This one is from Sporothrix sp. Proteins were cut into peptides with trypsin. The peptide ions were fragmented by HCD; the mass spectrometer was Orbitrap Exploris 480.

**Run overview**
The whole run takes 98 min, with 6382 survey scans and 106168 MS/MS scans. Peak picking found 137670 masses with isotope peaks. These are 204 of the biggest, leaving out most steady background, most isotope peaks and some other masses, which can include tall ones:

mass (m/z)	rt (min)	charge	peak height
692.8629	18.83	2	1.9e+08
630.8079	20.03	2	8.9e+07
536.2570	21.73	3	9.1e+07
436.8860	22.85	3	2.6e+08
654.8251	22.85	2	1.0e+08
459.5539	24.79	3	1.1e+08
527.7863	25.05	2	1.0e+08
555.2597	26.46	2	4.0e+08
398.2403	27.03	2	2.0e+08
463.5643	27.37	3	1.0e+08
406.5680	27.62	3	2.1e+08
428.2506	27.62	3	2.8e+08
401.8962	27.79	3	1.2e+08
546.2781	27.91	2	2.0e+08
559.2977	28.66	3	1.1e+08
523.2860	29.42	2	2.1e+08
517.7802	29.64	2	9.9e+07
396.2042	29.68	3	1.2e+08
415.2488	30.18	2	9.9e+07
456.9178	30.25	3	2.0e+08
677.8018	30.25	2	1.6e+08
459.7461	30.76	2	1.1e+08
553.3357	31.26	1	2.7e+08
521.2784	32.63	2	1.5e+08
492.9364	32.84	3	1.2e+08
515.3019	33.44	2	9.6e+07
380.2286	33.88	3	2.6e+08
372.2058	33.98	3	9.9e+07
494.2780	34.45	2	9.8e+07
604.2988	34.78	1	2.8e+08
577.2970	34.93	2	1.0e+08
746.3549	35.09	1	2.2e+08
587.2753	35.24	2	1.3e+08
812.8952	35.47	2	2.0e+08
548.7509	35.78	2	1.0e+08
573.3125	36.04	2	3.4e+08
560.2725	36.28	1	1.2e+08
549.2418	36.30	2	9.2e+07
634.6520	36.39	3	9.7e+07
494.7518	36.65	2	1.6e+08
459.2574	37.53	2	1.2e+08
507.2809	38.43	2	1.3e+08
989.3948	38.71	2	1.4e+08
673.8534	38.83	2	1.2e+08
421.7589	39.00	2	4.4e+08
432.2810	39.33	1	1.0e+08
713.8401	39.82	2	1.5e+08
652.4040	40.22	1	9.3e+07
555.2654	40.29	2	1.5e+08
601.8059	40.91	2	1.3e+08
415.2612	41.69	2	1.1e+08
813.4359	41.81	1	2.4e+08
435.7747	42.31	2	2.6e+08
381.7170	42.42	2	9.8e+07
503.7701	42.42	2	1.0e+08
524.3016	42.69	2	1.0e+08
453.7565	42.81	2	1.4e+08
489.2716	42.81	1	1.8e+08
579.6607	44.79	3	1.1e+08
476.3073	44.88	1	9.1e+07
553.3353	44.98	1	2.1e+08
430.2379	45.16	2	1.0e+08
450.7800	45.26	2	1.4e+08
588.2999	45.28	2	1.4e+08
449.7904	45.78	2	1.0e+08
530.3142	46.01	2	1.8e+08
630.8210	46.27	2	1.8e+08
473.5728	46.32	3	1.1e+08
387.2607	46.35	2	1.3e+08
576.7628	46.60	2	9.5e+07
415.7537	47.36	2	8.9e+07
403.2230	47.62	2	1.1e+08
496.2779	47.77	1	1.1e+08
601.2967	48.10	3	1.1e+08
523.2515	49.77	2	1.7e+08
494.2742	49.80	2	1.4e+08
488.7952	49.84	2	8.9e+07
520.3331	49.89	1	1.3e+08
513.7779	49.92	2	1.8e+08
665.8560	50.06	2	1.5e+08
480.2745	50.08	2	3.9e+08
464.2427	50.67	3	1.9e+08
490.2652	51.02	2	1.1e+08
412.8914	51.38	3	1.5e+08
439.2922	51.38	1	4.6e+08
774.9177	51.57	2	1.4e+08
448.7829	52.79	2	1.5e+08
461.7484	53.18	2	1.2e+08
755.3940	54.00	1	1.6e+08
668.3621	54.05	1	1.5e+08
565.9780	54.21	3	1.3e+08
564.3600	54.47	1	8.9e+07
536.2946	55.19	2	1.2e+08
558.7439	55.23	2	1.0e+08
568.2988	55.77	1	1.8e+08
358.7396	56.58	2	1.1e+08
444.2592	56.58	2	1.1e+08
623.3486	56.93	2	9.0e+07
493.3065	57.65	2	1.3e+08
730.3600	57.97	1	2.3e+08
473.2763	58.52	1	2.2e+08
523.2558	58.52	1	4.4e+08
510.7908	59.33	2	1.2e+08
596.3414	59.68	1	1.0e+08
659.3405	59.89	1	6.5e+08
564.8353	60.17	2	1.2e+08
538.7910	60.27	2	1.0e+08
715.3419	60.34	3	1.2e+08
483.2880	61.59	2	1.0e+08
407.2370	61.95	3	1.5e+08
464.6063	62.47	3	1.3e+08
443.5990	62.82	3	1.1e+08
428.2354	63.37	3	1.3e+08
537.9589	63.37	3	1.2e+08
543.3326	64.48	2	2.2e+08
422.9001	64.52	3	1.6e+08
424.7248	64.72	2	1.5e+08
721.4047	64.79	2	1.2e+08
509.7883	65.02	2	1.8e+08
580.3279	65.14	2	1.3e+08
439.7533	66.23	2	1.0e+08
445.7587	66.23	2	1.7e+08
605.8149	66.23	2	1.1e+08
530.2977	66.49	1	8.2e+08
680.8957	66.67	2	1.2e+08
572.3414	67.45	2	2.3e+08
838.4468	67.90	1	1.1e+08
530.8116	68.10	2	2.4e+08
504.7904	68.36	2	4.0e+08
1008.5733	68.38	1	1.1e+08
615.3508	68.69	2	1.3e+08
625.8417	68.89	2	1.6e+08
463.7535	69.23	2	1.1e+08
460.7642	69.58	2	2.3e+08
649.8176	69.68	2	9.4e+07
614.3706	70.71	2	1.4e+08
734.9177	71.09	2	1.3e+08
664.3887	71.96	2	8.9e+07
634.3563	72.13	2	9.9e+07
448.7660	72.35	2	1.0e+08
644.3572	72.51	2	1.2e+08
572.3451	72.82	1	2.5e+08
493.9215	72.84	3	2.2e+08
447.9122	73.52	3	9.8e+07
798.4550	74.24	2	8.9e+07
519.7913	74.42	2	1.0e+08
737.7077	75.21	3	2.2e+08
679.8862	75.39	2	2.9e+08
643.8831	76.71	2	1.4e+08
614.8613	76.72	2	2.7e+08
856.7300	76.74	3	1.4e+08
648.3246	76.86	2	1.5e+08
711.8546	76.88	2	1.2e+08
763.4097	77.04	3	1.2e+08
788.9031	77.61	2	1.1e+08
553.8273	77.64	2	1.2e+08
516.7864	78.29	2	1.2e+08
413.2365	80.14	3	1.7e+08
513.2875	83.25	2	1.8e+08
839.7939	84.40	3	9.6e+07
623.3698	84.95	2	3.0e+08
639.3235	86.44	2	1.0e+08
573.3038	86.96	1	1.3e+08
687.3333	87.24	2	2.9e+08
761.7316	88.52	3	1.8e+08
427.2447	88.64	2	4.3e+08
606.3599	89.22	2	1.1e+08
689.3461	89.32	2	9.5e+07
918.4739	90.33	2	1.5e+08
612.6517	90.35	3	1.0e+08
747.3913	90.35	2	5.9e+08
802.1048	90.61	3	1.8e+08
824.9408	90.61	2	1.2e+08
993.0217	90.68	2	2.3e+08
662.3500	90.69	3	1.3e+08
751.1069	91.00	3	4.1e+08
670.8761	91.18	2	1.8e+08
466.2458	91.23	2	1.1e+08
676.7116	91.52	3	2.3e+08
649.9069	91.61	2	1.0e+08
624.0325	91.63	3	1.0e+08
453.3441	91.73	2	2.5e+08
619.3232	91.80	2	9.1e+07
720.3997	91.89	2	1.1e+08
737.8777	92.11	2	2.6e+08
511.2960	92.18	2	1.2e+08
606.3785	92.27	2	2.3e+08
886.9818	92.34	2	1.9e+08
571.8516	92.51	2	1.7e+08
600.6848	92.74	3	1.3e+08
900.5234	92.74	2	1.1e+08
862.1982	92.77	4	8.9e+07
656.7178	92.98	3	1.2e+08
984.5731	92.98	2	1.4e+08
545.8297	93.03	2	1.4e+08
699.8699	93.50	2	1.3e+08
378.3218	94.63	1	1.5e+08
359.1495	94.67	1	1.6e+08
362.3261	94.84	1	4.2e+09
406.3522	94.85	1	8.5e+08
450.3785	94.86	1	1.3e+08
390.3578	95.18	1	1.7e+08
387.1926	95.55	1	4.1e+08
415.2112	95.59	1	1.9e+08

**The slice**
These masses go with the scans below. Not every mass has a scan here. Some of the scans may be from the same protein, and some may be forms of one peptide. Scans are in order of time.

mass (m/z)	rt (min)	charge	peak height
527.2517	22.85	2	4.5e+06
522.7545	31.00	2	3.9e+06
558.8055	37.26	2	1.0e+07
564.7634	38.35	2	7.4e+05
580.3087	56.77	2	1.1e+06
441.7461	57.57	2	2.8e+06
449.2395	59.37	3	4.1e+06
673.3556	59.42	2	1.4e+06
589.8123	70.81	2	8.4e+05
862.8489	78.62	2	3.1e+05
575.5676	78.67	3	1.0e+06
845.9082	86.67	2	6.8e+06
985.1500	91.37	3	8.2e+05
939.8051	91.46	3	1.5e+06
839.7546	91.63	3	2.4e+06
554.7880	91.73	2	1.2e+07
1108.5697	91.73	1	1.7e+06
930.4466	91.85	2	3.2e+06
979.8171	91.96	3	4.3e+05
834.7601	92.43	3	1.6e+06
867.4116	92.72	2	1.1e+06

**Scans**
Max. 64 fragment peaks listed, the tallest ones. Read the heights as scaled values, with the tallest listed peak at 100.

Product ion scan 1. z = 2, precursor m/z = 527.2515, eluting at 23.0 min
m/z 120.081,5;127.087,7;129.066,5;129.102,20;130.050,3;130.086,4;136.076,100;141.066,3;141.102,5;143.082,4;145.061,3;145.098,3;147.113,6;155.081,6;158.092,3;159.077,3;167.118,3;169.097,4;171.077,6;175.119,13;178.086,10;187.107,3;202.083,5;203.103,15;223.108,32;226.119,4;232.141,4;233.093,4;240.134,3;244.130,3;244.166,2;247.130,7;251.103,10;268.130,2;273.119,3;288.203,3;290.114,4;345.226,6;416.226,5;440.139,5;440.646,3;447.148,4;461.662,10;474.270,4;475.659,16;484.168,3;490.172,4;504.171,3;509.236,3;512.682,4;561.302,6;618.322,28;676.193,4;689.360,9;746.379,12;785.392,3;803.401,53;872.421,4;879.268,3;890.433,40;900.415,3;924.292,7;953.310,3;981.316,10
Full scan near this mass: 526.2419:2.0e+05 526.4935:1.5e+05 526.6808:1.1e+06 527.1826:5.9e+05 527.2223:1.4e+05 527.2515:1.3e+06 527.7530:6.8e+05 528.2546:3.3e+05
Assigned peaks:
129.066: internal GA
136.076: Y immonium
145.061: internal SG
158.092: y1-NH3
175.119: y1
202.083: internal SGG
223.108: a2
232.141: y2
233.093: b2-H2O
251.103: b2
273.119: internal SGGA
290.114: b3-H2O
345.226: y3
474.270: y4
561.302: y5
618.322: y6
689.360: y7
746.379: y8
785.392: y9-H2O
803.401: y9
872.421: y10-H2O
890.433: y10
Putative peptide: YSGGAGSELGR
Chance of being right: 0.99

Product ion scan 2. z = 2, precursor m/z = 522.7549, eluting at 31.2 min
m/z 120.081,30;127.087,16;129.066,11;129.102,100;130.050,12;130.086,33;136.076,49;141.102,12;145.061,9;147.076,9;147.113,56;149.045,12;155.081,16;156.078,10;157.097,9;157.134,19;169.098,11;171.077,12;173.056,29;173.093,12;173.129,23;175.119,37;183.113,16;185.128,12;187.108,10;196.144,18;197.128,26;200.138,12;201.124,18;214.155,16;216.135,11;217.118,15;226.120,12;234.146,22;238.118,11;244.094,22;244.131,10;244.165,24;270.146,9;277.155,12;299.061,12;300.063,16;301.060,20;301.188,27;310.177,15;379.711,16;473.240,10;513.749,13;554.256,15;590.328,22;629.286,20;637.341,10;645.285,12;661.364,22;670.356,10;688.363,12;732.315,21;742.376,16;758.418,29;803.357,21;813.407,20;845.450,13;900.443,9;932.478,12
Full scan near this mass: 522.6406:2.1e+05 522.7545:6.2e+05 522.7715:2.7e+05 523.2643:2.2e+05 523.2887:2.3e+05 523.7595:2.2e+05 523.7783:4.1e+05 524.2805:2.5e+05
Assigned peaks: none
Putative peptide: not identified

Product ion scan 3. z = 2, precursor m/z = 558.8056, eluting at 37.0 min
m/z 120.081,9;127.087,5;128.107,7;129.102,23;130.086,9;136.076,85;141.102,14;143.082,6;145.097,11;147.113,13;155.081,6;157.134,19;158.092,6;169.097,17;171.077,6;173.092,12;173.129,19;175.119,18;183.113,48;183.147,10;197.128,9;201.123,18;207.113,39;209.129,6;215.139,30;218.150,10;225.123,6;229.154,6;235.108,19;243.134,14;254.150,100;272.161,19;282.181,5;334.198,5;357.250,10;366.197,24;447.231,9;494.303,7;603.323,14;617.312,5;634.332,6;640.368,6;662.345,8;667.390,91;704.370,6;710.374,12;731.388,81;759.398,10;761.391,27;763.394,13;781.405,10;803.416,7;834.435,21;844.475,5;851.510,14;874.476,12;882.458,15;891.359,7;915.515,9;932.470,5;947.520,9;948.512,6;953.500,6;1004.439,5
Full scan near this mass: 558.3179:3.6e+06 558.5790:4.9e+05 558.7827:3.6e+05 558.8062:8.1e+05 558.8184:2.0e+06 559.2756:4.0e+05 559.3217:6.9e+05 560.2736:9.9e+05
Assigned peaks:
158.092: y1-NH3
175.119: y1
215.139: a2
225.123: b2-H2O
243.134: b2
447.231: y5
603.323: y7
704.370: y8
761.391: y9
874.476: y10
Putative peptide: ELLGTGVSGGAR
Chance of being right: 0.90

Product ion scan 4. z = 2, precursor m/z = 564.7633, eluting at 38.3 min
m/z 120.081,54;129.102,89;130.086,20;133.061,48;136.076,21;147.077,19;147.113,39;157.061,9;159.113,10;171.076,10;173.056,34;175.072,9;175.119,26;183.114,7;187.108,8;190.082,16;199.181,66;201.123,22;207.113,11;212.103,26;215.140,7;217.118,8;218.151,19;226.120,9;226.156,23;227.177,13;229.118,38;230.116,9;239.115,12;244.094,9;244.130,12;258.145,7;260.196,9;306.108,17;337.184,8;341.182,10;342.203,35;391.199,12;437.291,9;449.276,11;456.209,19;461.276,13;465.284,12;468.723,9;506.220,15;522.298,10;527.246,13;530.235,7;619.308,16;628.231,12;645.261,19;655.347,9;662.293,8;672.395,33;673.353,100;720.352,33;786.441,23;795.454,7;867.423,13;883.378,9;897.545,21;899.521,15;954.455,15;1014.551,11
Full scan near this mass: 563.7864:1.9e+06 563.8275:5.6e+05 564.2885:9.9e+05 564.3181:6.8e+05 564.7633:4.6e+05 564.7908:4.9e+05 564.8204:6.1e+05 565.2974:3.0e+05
Assigned peaks:
120.081: F immonium
147.077: a2
157.061: b2-H2O
175.072: b2
175.119: y1
244.094: b3-H2O
391.199: y3
468.723: y8-H2O^2+
506.220: y4
619.308: y5
720.352: y6
867.423: y7
954.455: y8
Putative peptide: SSSFTLDESR
Chance of being right: 0.99

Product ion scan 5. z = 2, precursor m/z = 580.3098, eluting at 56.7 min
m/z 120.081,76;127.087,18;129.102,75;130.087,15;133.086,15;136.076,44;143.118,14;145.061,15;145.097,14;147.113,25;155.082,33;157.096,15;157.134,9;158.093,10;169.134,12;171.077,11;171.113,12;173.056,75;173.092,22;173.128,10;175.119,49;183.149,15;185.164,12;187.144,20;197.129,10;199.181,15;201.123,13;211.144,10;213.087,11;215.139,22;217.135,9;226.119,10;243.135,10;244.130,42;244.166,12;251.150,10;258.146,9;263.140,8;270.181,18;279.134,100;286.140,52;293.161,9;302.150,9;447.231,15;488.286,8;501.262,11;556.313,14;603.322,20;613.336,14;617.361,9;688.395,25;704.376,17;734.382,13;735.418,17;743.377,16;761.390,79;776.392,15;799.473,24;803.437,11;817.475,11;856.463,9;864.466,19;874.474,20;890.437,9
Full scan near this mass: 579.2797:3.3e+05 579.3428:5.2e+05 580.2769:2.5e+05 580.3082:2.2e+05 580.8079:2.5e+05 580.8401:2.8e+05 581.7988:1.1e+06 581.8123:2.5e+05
Relative to scan 3, the neutral mass is about 43.01 Da heavier. The peaks in common include that scan's y1, y5, y7, y9 and y10. Moved by the same mass: scan 3's b2 to 286.140.
Assigned peaks:
145.061: a1
158.093: y1-NH3
173.056: b1
175.119: y1
226.119: internal GVS-H2O
244.130: internal GVS
258.146: a2
286.140: b2
293.161: y7-H2O^2+
447.231: y5
603.322: y7
743.377: y9-H2O
761.390: y9
856.463: y10-H2O
874.474: y10
Putative peptide: [Carbamyl]-ELLGTGVSGGAR
Chance of being right: 0.90

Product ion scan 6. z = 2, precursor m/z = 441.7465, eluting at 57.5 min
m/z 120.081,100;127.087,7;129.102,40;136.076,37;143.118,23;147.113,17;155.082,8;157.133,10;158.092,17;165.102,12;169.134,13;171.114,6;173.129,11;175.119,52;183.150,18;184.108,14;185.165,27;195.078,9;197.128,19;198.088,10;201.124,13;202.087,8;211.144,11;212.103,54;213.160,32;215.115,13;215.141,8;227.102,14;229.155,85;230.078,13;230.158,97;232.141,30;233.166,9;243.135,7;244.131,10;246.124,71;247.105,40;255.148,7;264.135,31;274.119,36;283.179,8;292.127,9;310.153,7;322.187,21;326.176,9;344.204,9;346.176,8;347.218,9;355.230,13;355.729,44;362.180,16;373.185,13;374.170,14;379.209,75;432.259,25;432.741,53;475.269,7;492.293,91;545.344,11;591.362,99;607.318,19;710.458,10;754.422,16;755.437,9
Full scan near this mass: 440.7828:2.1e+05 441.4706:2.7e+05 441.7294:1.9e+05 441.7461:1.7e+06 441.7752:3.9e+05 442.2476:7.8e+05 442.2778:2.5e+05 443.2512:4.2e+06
Assigned peaks:
120.081: F immonium
136.076: Y immonium
158.092: y1-NH3
175.119: y1
185.165: internal VL-CO
213.160: internal VL
215.115: y2-NH3
232.141: y2
264.135: a2
274.119: b2-H2O
292.127: b2
362.180: y3-NH3
373.185: b3-H2O
374.170: b3-NH3
379.209: y3
432.741: precursor-H2O^2+
475.269: y4-NH3
492.293: y4
591.362: y5
754.422: y6
Putative peptide: QYVLFGR
Chance of being right: 0.50
Also possible: QYVIFGR, probability 0.50

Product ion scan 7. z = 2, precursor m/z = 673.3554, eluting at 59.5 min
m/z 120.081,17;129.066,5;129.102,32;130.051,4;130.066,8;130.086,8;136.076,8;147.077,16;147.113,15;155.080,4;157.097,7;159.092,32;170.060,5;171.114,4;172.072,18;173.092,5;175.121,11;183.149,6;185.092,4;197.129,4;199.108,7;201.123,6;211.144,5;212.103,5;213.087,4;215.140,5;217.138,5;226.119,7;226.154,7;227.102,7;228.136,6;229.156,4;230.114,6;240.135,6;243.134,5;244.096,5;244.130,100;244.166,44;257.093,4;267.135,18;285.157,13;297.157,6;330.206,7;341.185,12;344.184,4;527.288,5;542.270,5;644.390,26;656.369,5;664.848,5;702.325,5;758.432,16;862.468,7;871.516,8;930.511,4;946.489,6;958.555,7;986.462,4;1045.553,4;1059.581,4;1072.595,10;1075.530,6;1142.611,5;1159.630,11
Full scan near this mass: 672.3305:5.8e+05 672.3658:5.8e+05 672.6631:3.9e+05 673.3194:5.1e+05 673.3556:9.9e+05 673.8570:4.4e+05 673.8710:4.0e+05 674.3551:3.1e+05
Assigned peaks:
120.081: F immonium
129.102: y1-H2O
130.086: y1-NH3
147.113: y1
159.092: W immonium
226.154: y2-H2O
244.166: y2
644.390: y5
664.848: precursor-NH3^2+
702.325: b6
758.432: y6
871.516: y7
958.555: y8
1072.595: y9
1142.611: y10-NH3
1159.630: y10
Putative peptide: WSNSLNPFRPK
Chance of being right: 0.99

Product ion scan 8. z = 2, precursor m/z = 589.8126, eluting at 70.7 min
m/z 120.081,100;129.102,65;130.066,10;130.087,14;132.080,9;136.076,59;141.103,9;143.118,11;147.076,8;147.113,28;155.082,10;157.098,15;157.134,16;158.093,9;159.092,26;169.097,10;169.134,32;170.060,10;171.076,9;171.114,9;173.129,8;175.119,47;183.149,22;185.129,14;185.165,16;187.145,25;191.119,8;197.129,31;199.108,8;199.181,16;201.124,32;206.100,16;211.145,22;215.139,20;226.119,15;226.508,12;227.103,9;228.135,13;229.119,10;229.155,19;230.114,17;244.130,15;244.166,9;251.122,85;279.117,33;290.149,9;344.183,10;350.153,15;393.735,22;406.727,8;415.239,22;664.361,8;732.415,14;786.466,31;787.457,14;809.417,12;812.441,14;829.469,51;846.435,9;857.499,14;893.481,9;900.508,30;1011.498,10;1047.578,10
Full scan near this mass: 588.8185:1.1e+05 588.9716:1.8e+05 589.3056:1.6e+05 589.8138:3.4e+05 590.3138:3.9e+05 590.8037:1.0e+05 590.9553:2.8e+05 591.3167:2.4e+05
Assigned peaks: none
Putative peptide: none found

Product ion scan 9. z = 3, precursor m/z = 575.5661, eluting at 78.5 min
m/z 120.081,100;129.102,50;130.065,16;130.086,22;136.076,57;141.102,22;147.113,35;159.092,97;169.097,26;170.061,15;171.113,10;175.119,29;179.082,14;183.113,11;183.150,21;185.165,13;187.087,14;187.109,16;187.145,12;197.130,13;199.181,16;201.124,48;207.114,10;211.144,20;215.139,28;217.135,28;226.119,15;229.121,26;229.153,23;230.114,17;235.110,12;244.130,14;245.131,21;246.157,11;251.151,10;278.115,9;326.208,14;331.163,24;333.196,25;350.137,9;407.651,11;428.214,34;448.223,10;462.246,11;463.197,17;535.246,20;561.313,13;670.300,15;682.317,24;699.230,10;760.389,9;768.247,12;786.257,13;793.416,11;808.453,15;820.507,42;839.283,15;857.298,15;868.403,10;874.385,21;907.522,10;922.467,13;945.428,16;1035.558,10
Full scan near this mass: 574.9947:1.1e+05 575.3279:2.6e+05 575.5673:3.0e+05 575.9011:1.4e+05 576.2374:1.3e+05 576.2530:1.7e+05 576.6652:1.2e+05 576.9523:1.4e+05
Assigned peaks:
120.081: F immonium
129.102: y1-H2O
130.086: y1-NH3
147.113: y1
159.092: W immonium
333.196: y2
350.137: internal FSD
448.223: y3
535.246: y4
682.317: y5
699.230: b6
768.247: b7-H2O
786.257: b7
839.283: b8-H2O
857.298: b8
868.403: y6
Putative peptide: DDSHEDSAWFSDWK
Chance of being right: 0.99

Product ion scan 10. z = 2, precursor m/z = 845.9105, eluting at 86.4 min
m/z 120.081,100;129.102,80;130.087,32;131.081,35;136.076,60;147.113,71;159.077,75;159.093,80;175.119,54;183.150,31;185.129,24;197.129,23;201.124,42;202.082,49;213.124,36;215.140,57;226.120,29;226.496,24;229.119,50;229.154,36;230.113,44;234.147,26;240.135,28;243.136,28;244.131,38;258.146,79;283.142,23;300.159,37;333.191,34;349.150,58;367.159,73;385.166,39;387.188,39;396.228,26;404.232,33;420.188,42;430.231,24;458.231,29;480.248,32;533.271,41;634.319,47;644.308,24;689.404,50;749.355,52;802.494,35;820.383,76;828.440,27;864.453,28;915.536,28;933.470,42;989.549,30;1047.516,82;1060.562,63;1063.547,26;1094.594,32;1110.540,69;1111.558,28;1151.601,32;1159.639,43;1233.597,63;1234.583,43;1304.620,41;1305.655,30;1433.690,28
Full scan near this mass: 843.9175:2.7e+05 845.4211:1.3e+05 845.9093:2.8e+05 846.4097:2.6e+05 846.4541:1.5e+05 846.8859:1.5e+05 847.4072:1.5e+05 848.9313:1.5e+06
Assigned peaks:
129.102: y1-H2O
130.087: y1-NH3
131.081: a2
147.113: y1
159.077: b2
159.093: W immonium
240.135: b3-H2O
258.146: b3
300.159: internal AVE
333.191: y2
387.188: b4
404.232: y3
430.231: a5
458.231: b5
533.271: y4
634.319: y5
644.308: b6
749.355: y6
820.383: y7
933.470: y8
1047.516: y9
1233.597: y10
1304.620: y11
1433.690: y12
Putative peptide: SAVEAWNLADTEAWK
Chance of being right: 0.99

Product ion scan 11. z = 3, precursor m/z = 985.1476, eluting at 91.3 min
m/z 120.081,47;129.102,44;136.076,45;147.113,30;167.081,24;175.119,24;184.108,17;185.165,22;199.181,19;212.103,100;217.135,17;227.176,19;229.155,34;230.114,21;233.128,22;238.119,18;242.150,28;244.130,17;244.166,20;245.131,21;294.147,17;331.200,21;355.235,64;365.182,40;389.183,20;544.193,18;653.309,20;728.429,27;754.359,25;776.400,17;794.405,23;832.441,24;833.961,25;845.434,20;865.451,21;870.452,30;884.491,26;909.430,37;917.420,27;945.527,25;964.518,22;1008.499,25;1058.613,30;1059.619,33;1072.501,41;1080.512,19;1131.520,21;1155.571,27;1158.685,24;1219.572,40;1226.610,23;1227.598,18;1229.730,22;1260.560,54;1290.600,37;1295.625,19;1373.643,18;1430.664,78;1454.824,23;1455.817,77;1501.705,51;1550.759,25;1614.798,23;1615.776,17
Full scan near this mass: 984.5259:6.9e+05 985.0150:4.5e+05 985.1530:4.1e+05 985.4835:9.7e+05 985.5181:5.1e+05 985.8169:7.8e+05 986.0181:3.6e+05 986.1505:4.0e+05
Assigned peaks:
120.081: F immonium
129.102: y1-H2O
136.076: Y immonium
147.113: y1
294.147: y2
365.182: y3
776.400: y7-H2O
794.405: y7
845.434: y8-CH4SO
909.430: y8
1008.499: y9-CH4SO
1072.501: y9
1080.512: b19^2+
1155.571: y10-CH4SO
1219.572: y10
1226.610: y11-CH4SO
1290.600: y11
1295.625: b11
1550.759: b14
Putative peptide: TKDYPFVVDETPSAIAFYDTQTVAM[Oxidation]K
Chance of being right: 0.90
Likely also present: LLQLAGIEDVYTSSSGSTK/2 at m/z 985.01, with b2 227.176, b3 355.235, y7 653.309, y8 754.359, y9 917.420, y11 1131.520, y12 1260.560, y13 1373.643, y14 1430.664, y15 1501.705

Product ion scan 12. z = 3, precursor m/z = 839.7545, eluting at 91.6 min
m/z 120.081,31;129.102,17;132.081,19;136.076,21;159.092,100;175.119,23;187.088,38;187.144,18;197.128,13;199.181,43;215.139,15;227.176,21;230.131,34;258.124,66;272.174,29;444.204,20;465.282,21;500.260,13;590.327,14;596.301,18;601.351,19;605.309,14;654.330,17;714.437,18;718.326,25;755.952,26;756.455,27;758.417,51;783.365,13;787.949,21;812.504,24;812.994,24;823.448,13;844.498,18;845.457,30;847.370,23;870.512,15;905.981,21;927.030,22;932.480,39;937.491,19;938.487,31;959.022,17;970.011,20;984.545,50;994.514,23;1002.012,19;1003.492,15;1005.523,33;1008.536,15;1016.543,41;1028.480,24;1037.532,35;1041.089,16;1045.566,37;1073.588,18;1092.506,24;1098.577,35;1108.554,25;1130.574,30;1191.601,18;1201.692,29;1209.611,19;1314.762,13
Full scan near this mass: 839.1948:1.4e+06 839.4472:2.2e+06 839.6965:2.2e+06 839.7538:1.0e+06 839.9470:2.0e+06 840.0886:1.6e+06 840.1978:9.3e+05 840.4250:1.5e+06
Assigned peaks:
120.081: F immonium
159.092: W immonium
175.119: y1
230.131: a2
258.124: b2
272.174: y2
444.204: b3
500.260: y4
654.330: y6-CH4SO
718.326: y6
847.370: y7
970.011: y18-CH4SO^2+
1002.012: y18^2+
1003.492: b8
1028.480: y10-CH4SO
1037.532: y19^2+
1098.577: y20-CH4SO^2+
1130.574: y20^2+
Putative peptide: AWWAQGFRPVLLSSAEAM[Oxidation]NNPR
Chance of being right: 0.90

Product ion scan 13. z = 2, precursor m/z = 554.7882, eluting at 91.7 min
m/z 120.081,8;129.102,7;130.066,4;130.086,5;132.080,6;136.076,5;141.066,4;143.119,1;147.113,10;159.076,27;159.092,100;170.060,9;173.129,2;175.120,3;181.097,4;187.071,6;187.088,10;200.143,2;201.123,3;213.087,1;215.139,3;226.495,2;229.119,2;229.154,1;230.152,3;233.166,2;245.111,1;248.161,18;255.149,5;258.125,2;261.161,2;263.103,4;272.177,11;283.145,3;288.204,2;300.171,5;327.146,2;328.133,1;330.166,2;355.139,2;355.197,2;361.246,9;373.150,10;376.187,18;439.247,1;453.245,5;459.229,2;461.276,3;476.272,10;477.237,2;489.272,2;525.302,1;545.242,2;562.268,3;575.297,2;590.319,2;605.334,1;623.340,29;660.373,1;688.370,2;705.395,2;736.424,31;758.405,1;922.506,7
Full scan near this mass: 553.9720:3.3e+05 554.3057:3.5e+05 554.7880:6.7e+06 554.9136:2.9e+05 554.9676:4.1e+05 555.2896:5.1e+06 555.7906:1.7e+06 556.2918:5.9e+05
Assigned peaks:
120.081: F immonium
129.102: y1-H2O
130.086: y1-NH3
147.113: y1
159.076: a2
159.092: W immonium
187.071: b2
201.123: internal DI-CO
215.139: internal IT
229.119: internal DI
230.152: y2-H2O
233.166: internal LF-CO
248.161: y2
258.125: internal AW
261.161: internal LF
263.103: internal FD
272.177: internal WL-CO
300.171: internal WL
330.166: internal DIT
355.139: b3-H2O
361.246: y3
373.150: b3
376.187: internal LFD
453.245: y7-NH3^2+
476.272: y4
477.237: internal FDIT
489.272: internal LFDI
562.268: internal WLFD
605.334: y5-H2O
623.340: y5
736.424: y6
922.506: y7
Putative peptide: DAWLFDITK
Chance of being right: 0.99

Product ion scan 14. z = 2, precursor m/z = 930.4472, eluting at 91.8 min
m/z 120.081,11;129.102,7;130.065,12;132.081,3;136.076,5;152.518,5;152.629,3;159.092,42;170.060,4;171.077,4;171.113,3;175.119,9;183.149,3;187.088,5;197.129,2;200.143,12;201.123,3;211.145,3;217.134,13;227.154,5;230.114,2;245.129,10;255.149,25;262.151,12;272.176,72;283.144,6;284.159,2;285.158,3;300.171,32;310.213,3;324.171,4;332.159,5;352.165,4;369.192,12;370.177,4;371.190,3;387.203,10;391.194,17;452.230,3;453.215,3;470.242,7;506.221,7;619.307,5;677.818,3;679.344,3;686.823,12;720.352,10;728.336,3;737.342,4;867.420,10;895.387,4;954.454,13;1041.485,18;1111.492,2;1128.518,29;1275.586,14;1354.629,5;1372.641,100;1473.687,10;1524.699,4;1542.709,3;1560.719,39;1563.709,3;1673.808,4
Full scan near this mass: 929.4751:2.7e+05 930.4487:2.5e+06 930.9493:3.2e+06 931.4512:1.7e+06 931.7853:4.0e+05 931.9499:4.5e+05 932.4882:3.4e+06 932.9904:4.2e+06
Compared with scan 4, the neutral mass is about 731.37 Da heavier. Shared peaks include scan 4's y1, y3, y4, y5, y6, y7 and y8.
Assigned peaks:
120.081: F immonium
159.092: W immonium
175.119: y1
201.123: internal LS
217.134: internal PF-CO
245.129: internal PF
262.151: y2
272.176: a2
300.171: b2
332.159: internal PFS
369.192: b3-H2O
387.203: b3
391.194: y3
470.242: b4-H2O
506.221: y4
619.307: y5
677.818: y12-H2O^2+
686.823: y12^2+
720.352: y6
728.336: y13-H2O^2+
737.342: y13^2+
867.420: y7
954.454: y8
1041.485: y9
1111.492: y10-NH3
1128.518: y10
1275.586: y11
1354.629: y12-H2O
1372.641: y12
1473.687: y13
1542.709: y14-H2O
1560.719: y14
1673.808: y15
Putative peptide: WLSTPFSSSFTLDESR
Chance of being right: 0.99

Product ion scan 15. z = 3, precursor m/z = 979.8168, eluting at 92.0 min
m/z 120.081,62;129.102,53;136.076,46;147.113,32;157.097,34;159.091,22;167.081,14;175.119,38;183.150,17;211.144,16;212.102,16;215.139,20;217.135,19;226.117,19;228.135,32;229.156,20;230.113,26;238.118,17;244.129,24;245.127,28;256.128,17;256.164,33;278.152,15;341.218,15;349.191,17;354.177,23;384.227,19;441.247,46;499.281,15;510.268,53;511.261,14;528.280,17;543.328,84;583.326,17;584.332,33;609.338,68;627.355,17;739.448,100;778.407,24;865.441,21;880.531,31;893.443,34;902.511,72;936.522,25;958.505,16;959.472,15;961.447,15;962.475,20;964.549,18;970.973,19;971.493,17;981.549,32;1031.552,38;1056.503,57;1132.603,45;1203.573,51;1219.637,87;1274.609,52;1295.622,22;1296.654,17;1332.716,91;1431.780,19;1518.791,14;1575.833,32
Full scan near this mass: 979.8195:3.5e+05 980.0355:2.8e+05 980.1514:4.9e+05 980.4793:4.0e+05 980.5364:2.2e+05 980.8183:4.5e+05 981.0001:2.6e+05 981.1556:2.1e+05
Against scan 11, this peptide measures about 15.99 Da lighter. The peaks in common include that scan's b11 and y1. Moved by the same mass: that scan's y2 to 278.152, y3 to 349.191, y7 to 778.407, y8 to 893.443, y9 to 1056.503.
Assigned peaks:
120.081: F immonium
129.102: y1-H2O
136.076: Y immonium
147.113: y1
238.118: internal PSA-H2O
256.128: internal PSA
256.164: internal AIA
278.152: y2
349.191: y3
778.407: y7
893.443: y8
1056.503: y9
1203.573: y10
1274.609: y11
1295.622: b11
Putative peptide: TKDYPFVVDETPSAIAFYDTQTVAMK
Chance of being right: 0.90

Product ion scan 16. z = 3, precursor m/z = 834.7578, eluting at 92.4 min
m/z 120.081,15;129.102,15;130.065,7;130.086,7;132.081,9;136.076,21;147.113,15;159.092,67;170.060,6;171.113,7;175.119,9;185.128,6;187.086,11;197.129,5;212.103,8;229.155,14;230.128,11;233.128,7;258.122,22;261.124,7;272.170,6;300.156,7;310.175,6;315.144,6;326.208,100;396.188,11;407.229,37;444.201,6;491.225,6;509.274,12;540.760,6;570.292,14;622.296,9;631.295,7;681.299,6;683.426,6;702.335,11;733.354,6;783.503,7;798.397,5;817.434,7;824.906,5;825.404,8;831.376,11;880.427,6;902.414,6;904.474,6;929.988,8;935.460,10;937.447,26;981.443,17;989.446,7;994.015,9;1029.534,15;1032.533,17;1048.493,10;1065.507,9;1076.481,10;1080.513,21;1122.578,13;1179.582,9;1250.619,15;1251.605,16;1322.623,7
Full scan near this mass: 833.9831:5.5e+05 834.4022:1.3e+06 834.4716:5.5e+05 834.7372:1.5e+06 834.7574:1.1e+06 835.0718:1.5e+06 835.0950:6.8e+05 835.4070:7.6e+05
Assigned peaks:
120.081: F immonium
159.092: W immonium
175.119: y1
230.128: a2
258.122: b2
272.170: y2
444.201: b3
631.295: y5
702.335: y6
831.376: y7
902.414: y8
929.988: y17^2+
989.446: y9
994.015: y18^2+
1029.534: y19^2+
1076.481: y10
1122.578: y20^2+
Putative peptide: AWWAQGFRPVLLSSAEAMNNPR picked at isotope +1
Chance of being right: 0.99

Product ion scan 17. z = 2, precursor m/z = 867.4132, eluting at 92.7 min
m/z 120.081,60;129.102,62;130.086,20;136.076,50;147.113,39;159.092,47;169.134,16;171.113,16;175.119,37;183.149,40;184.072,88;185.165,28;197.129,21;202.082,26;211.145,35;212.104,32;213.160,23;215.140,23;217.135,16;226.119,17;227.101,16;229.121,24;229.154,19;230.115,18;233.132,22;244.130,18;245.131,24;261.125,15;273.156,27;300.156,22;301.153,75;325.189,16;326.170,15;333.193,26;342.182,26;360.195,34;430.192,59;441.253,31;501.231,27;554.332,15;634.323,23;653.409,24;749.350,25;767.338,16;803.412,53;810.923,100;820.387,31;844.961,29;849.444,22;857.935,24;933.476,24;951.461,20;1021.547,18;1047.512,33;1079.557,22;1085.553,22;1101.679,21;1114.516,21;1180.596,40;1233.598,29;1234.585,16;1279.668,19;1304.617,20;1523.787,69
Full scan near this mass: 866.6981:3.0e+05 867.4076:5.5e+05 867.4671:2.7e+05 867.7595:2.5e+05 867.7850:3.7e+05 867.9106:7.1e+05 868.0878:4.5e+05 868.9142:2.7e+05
Compared with scan 10, the neutral mass is about 43.01 Da heavier. Recurring here: scan 10's y2, y5, y6, y7, y8, y9, y10 and y11. Shifted by that mass: scan 10's b2 to 202.082, b3 to 301.153, b4 to 430.192, b5 to 501.231.
Assigned peaks:
129.102: y1-H2O
130.086: y1-NH3
147.113: y1
159.092: W immonium
184.072: b2-H2O
202.082: b2
273.156: a3
300.156: internal AVE
301.153: b3
333.193: y2
430.192: b4
501.231: b5
634.323: y5
749.350: y6
820.387: y7
933.476: y8
1047.512: y9
1233.598: y10
1304.617: y11
Putative peptide: [Carbamyl]-SAVEAWNLADTEAWK
Chance of being right: 0.90

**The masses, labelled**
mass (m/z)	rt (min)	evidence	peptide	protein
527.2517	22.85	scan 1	YSGGAGSELGR	Uncharacterized protein (A0ABP0AXB4)
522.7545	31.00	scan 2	unlabelled	-
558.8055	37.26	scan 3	ELLGTGVSGGAR	Uncharacterized protein (A0ABP0AXB4)
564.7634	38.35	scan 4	SSSFTLDESR	Uncharacterized protein (A0ABP0AXB4)
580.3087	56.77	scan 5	[Carbamyl]-ELLGTGVSGGAR	Uncharacterized protein (A0ABP0AXB4)
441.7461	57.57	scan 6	QYVLFGR (I or L uncertain)	Uncharacterized protein (A0ABP0AXB4)
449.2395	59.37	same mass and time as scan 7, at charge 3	WSNSLNPFRPK	Uncharacterized protein (A0ABP0AXB4)
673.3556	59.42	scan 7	WSNSLNPFRPK	Uncharacterized protein (A0ABP0AXB4)
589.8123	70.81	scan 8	unlabelled	-
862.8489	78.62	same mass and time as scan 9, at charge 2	DDSHEDSAWFSDWK	a variant or close relative of Uncharacterized protein (A0ABP0AXB4)
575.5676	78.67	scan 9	DDSHEDSAWFSDWK	a variant or close relative of Uncharacterized protein (A0ABP0AXB4)
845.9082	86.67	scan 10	SAVEAWNLADTEAWK	Uncharacterized protein (A0ABP0AXB4)
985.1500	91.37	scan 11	TKDYPFVVDETPSAIAFYDTQTVAM[Oxidation]K	Uncharacterized protein (A0ABP0AXB4)
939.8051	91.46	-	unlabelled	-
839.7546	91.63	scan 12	AWWAQGFRPVLLSSAEAM[Oxidation]NNPR	Uncharacterized protein (A0ABP0AXB4)
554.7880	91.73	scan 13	DAWLFDITK	a variant or close relative of Uncharacterized protein (A0ABP0AXB4)
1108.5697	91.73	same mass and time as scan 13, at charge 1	DAWLFDITK	a variant or close relative of Uncharacterized protein (A0ABP0AXB4)
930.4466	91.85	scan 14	WLSTPFSSSFTLDESR	Uncharacterized protein (A0ABP0AXB4)
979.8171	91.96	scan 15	TKDYPFVVDETPSAIAFYDTQTVAMK	Uncharacterized protein (A0ABP0AXB4)
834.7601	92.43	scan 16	AWWAQGFRPVLLSSAEAMNNPR picked at isotope +1	Uncharacterized protein (A0ABP0AXB4)
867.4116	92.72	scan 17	[Carbamyl]-SAVEAWNLADTEAWK	Uncharacterized protein (A0ABP0AXB4)

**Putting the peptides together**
- Scans 1, 3, 4, 5, 6, 7, 9, 10, 11, 12, 13, 14, 15, 16 and 17: 11 peptides of Uncharacterized protein (SEUCBS140593_001278, A0ABP0AXB4, Sporothrix eucalyptigena) or of its close relatives.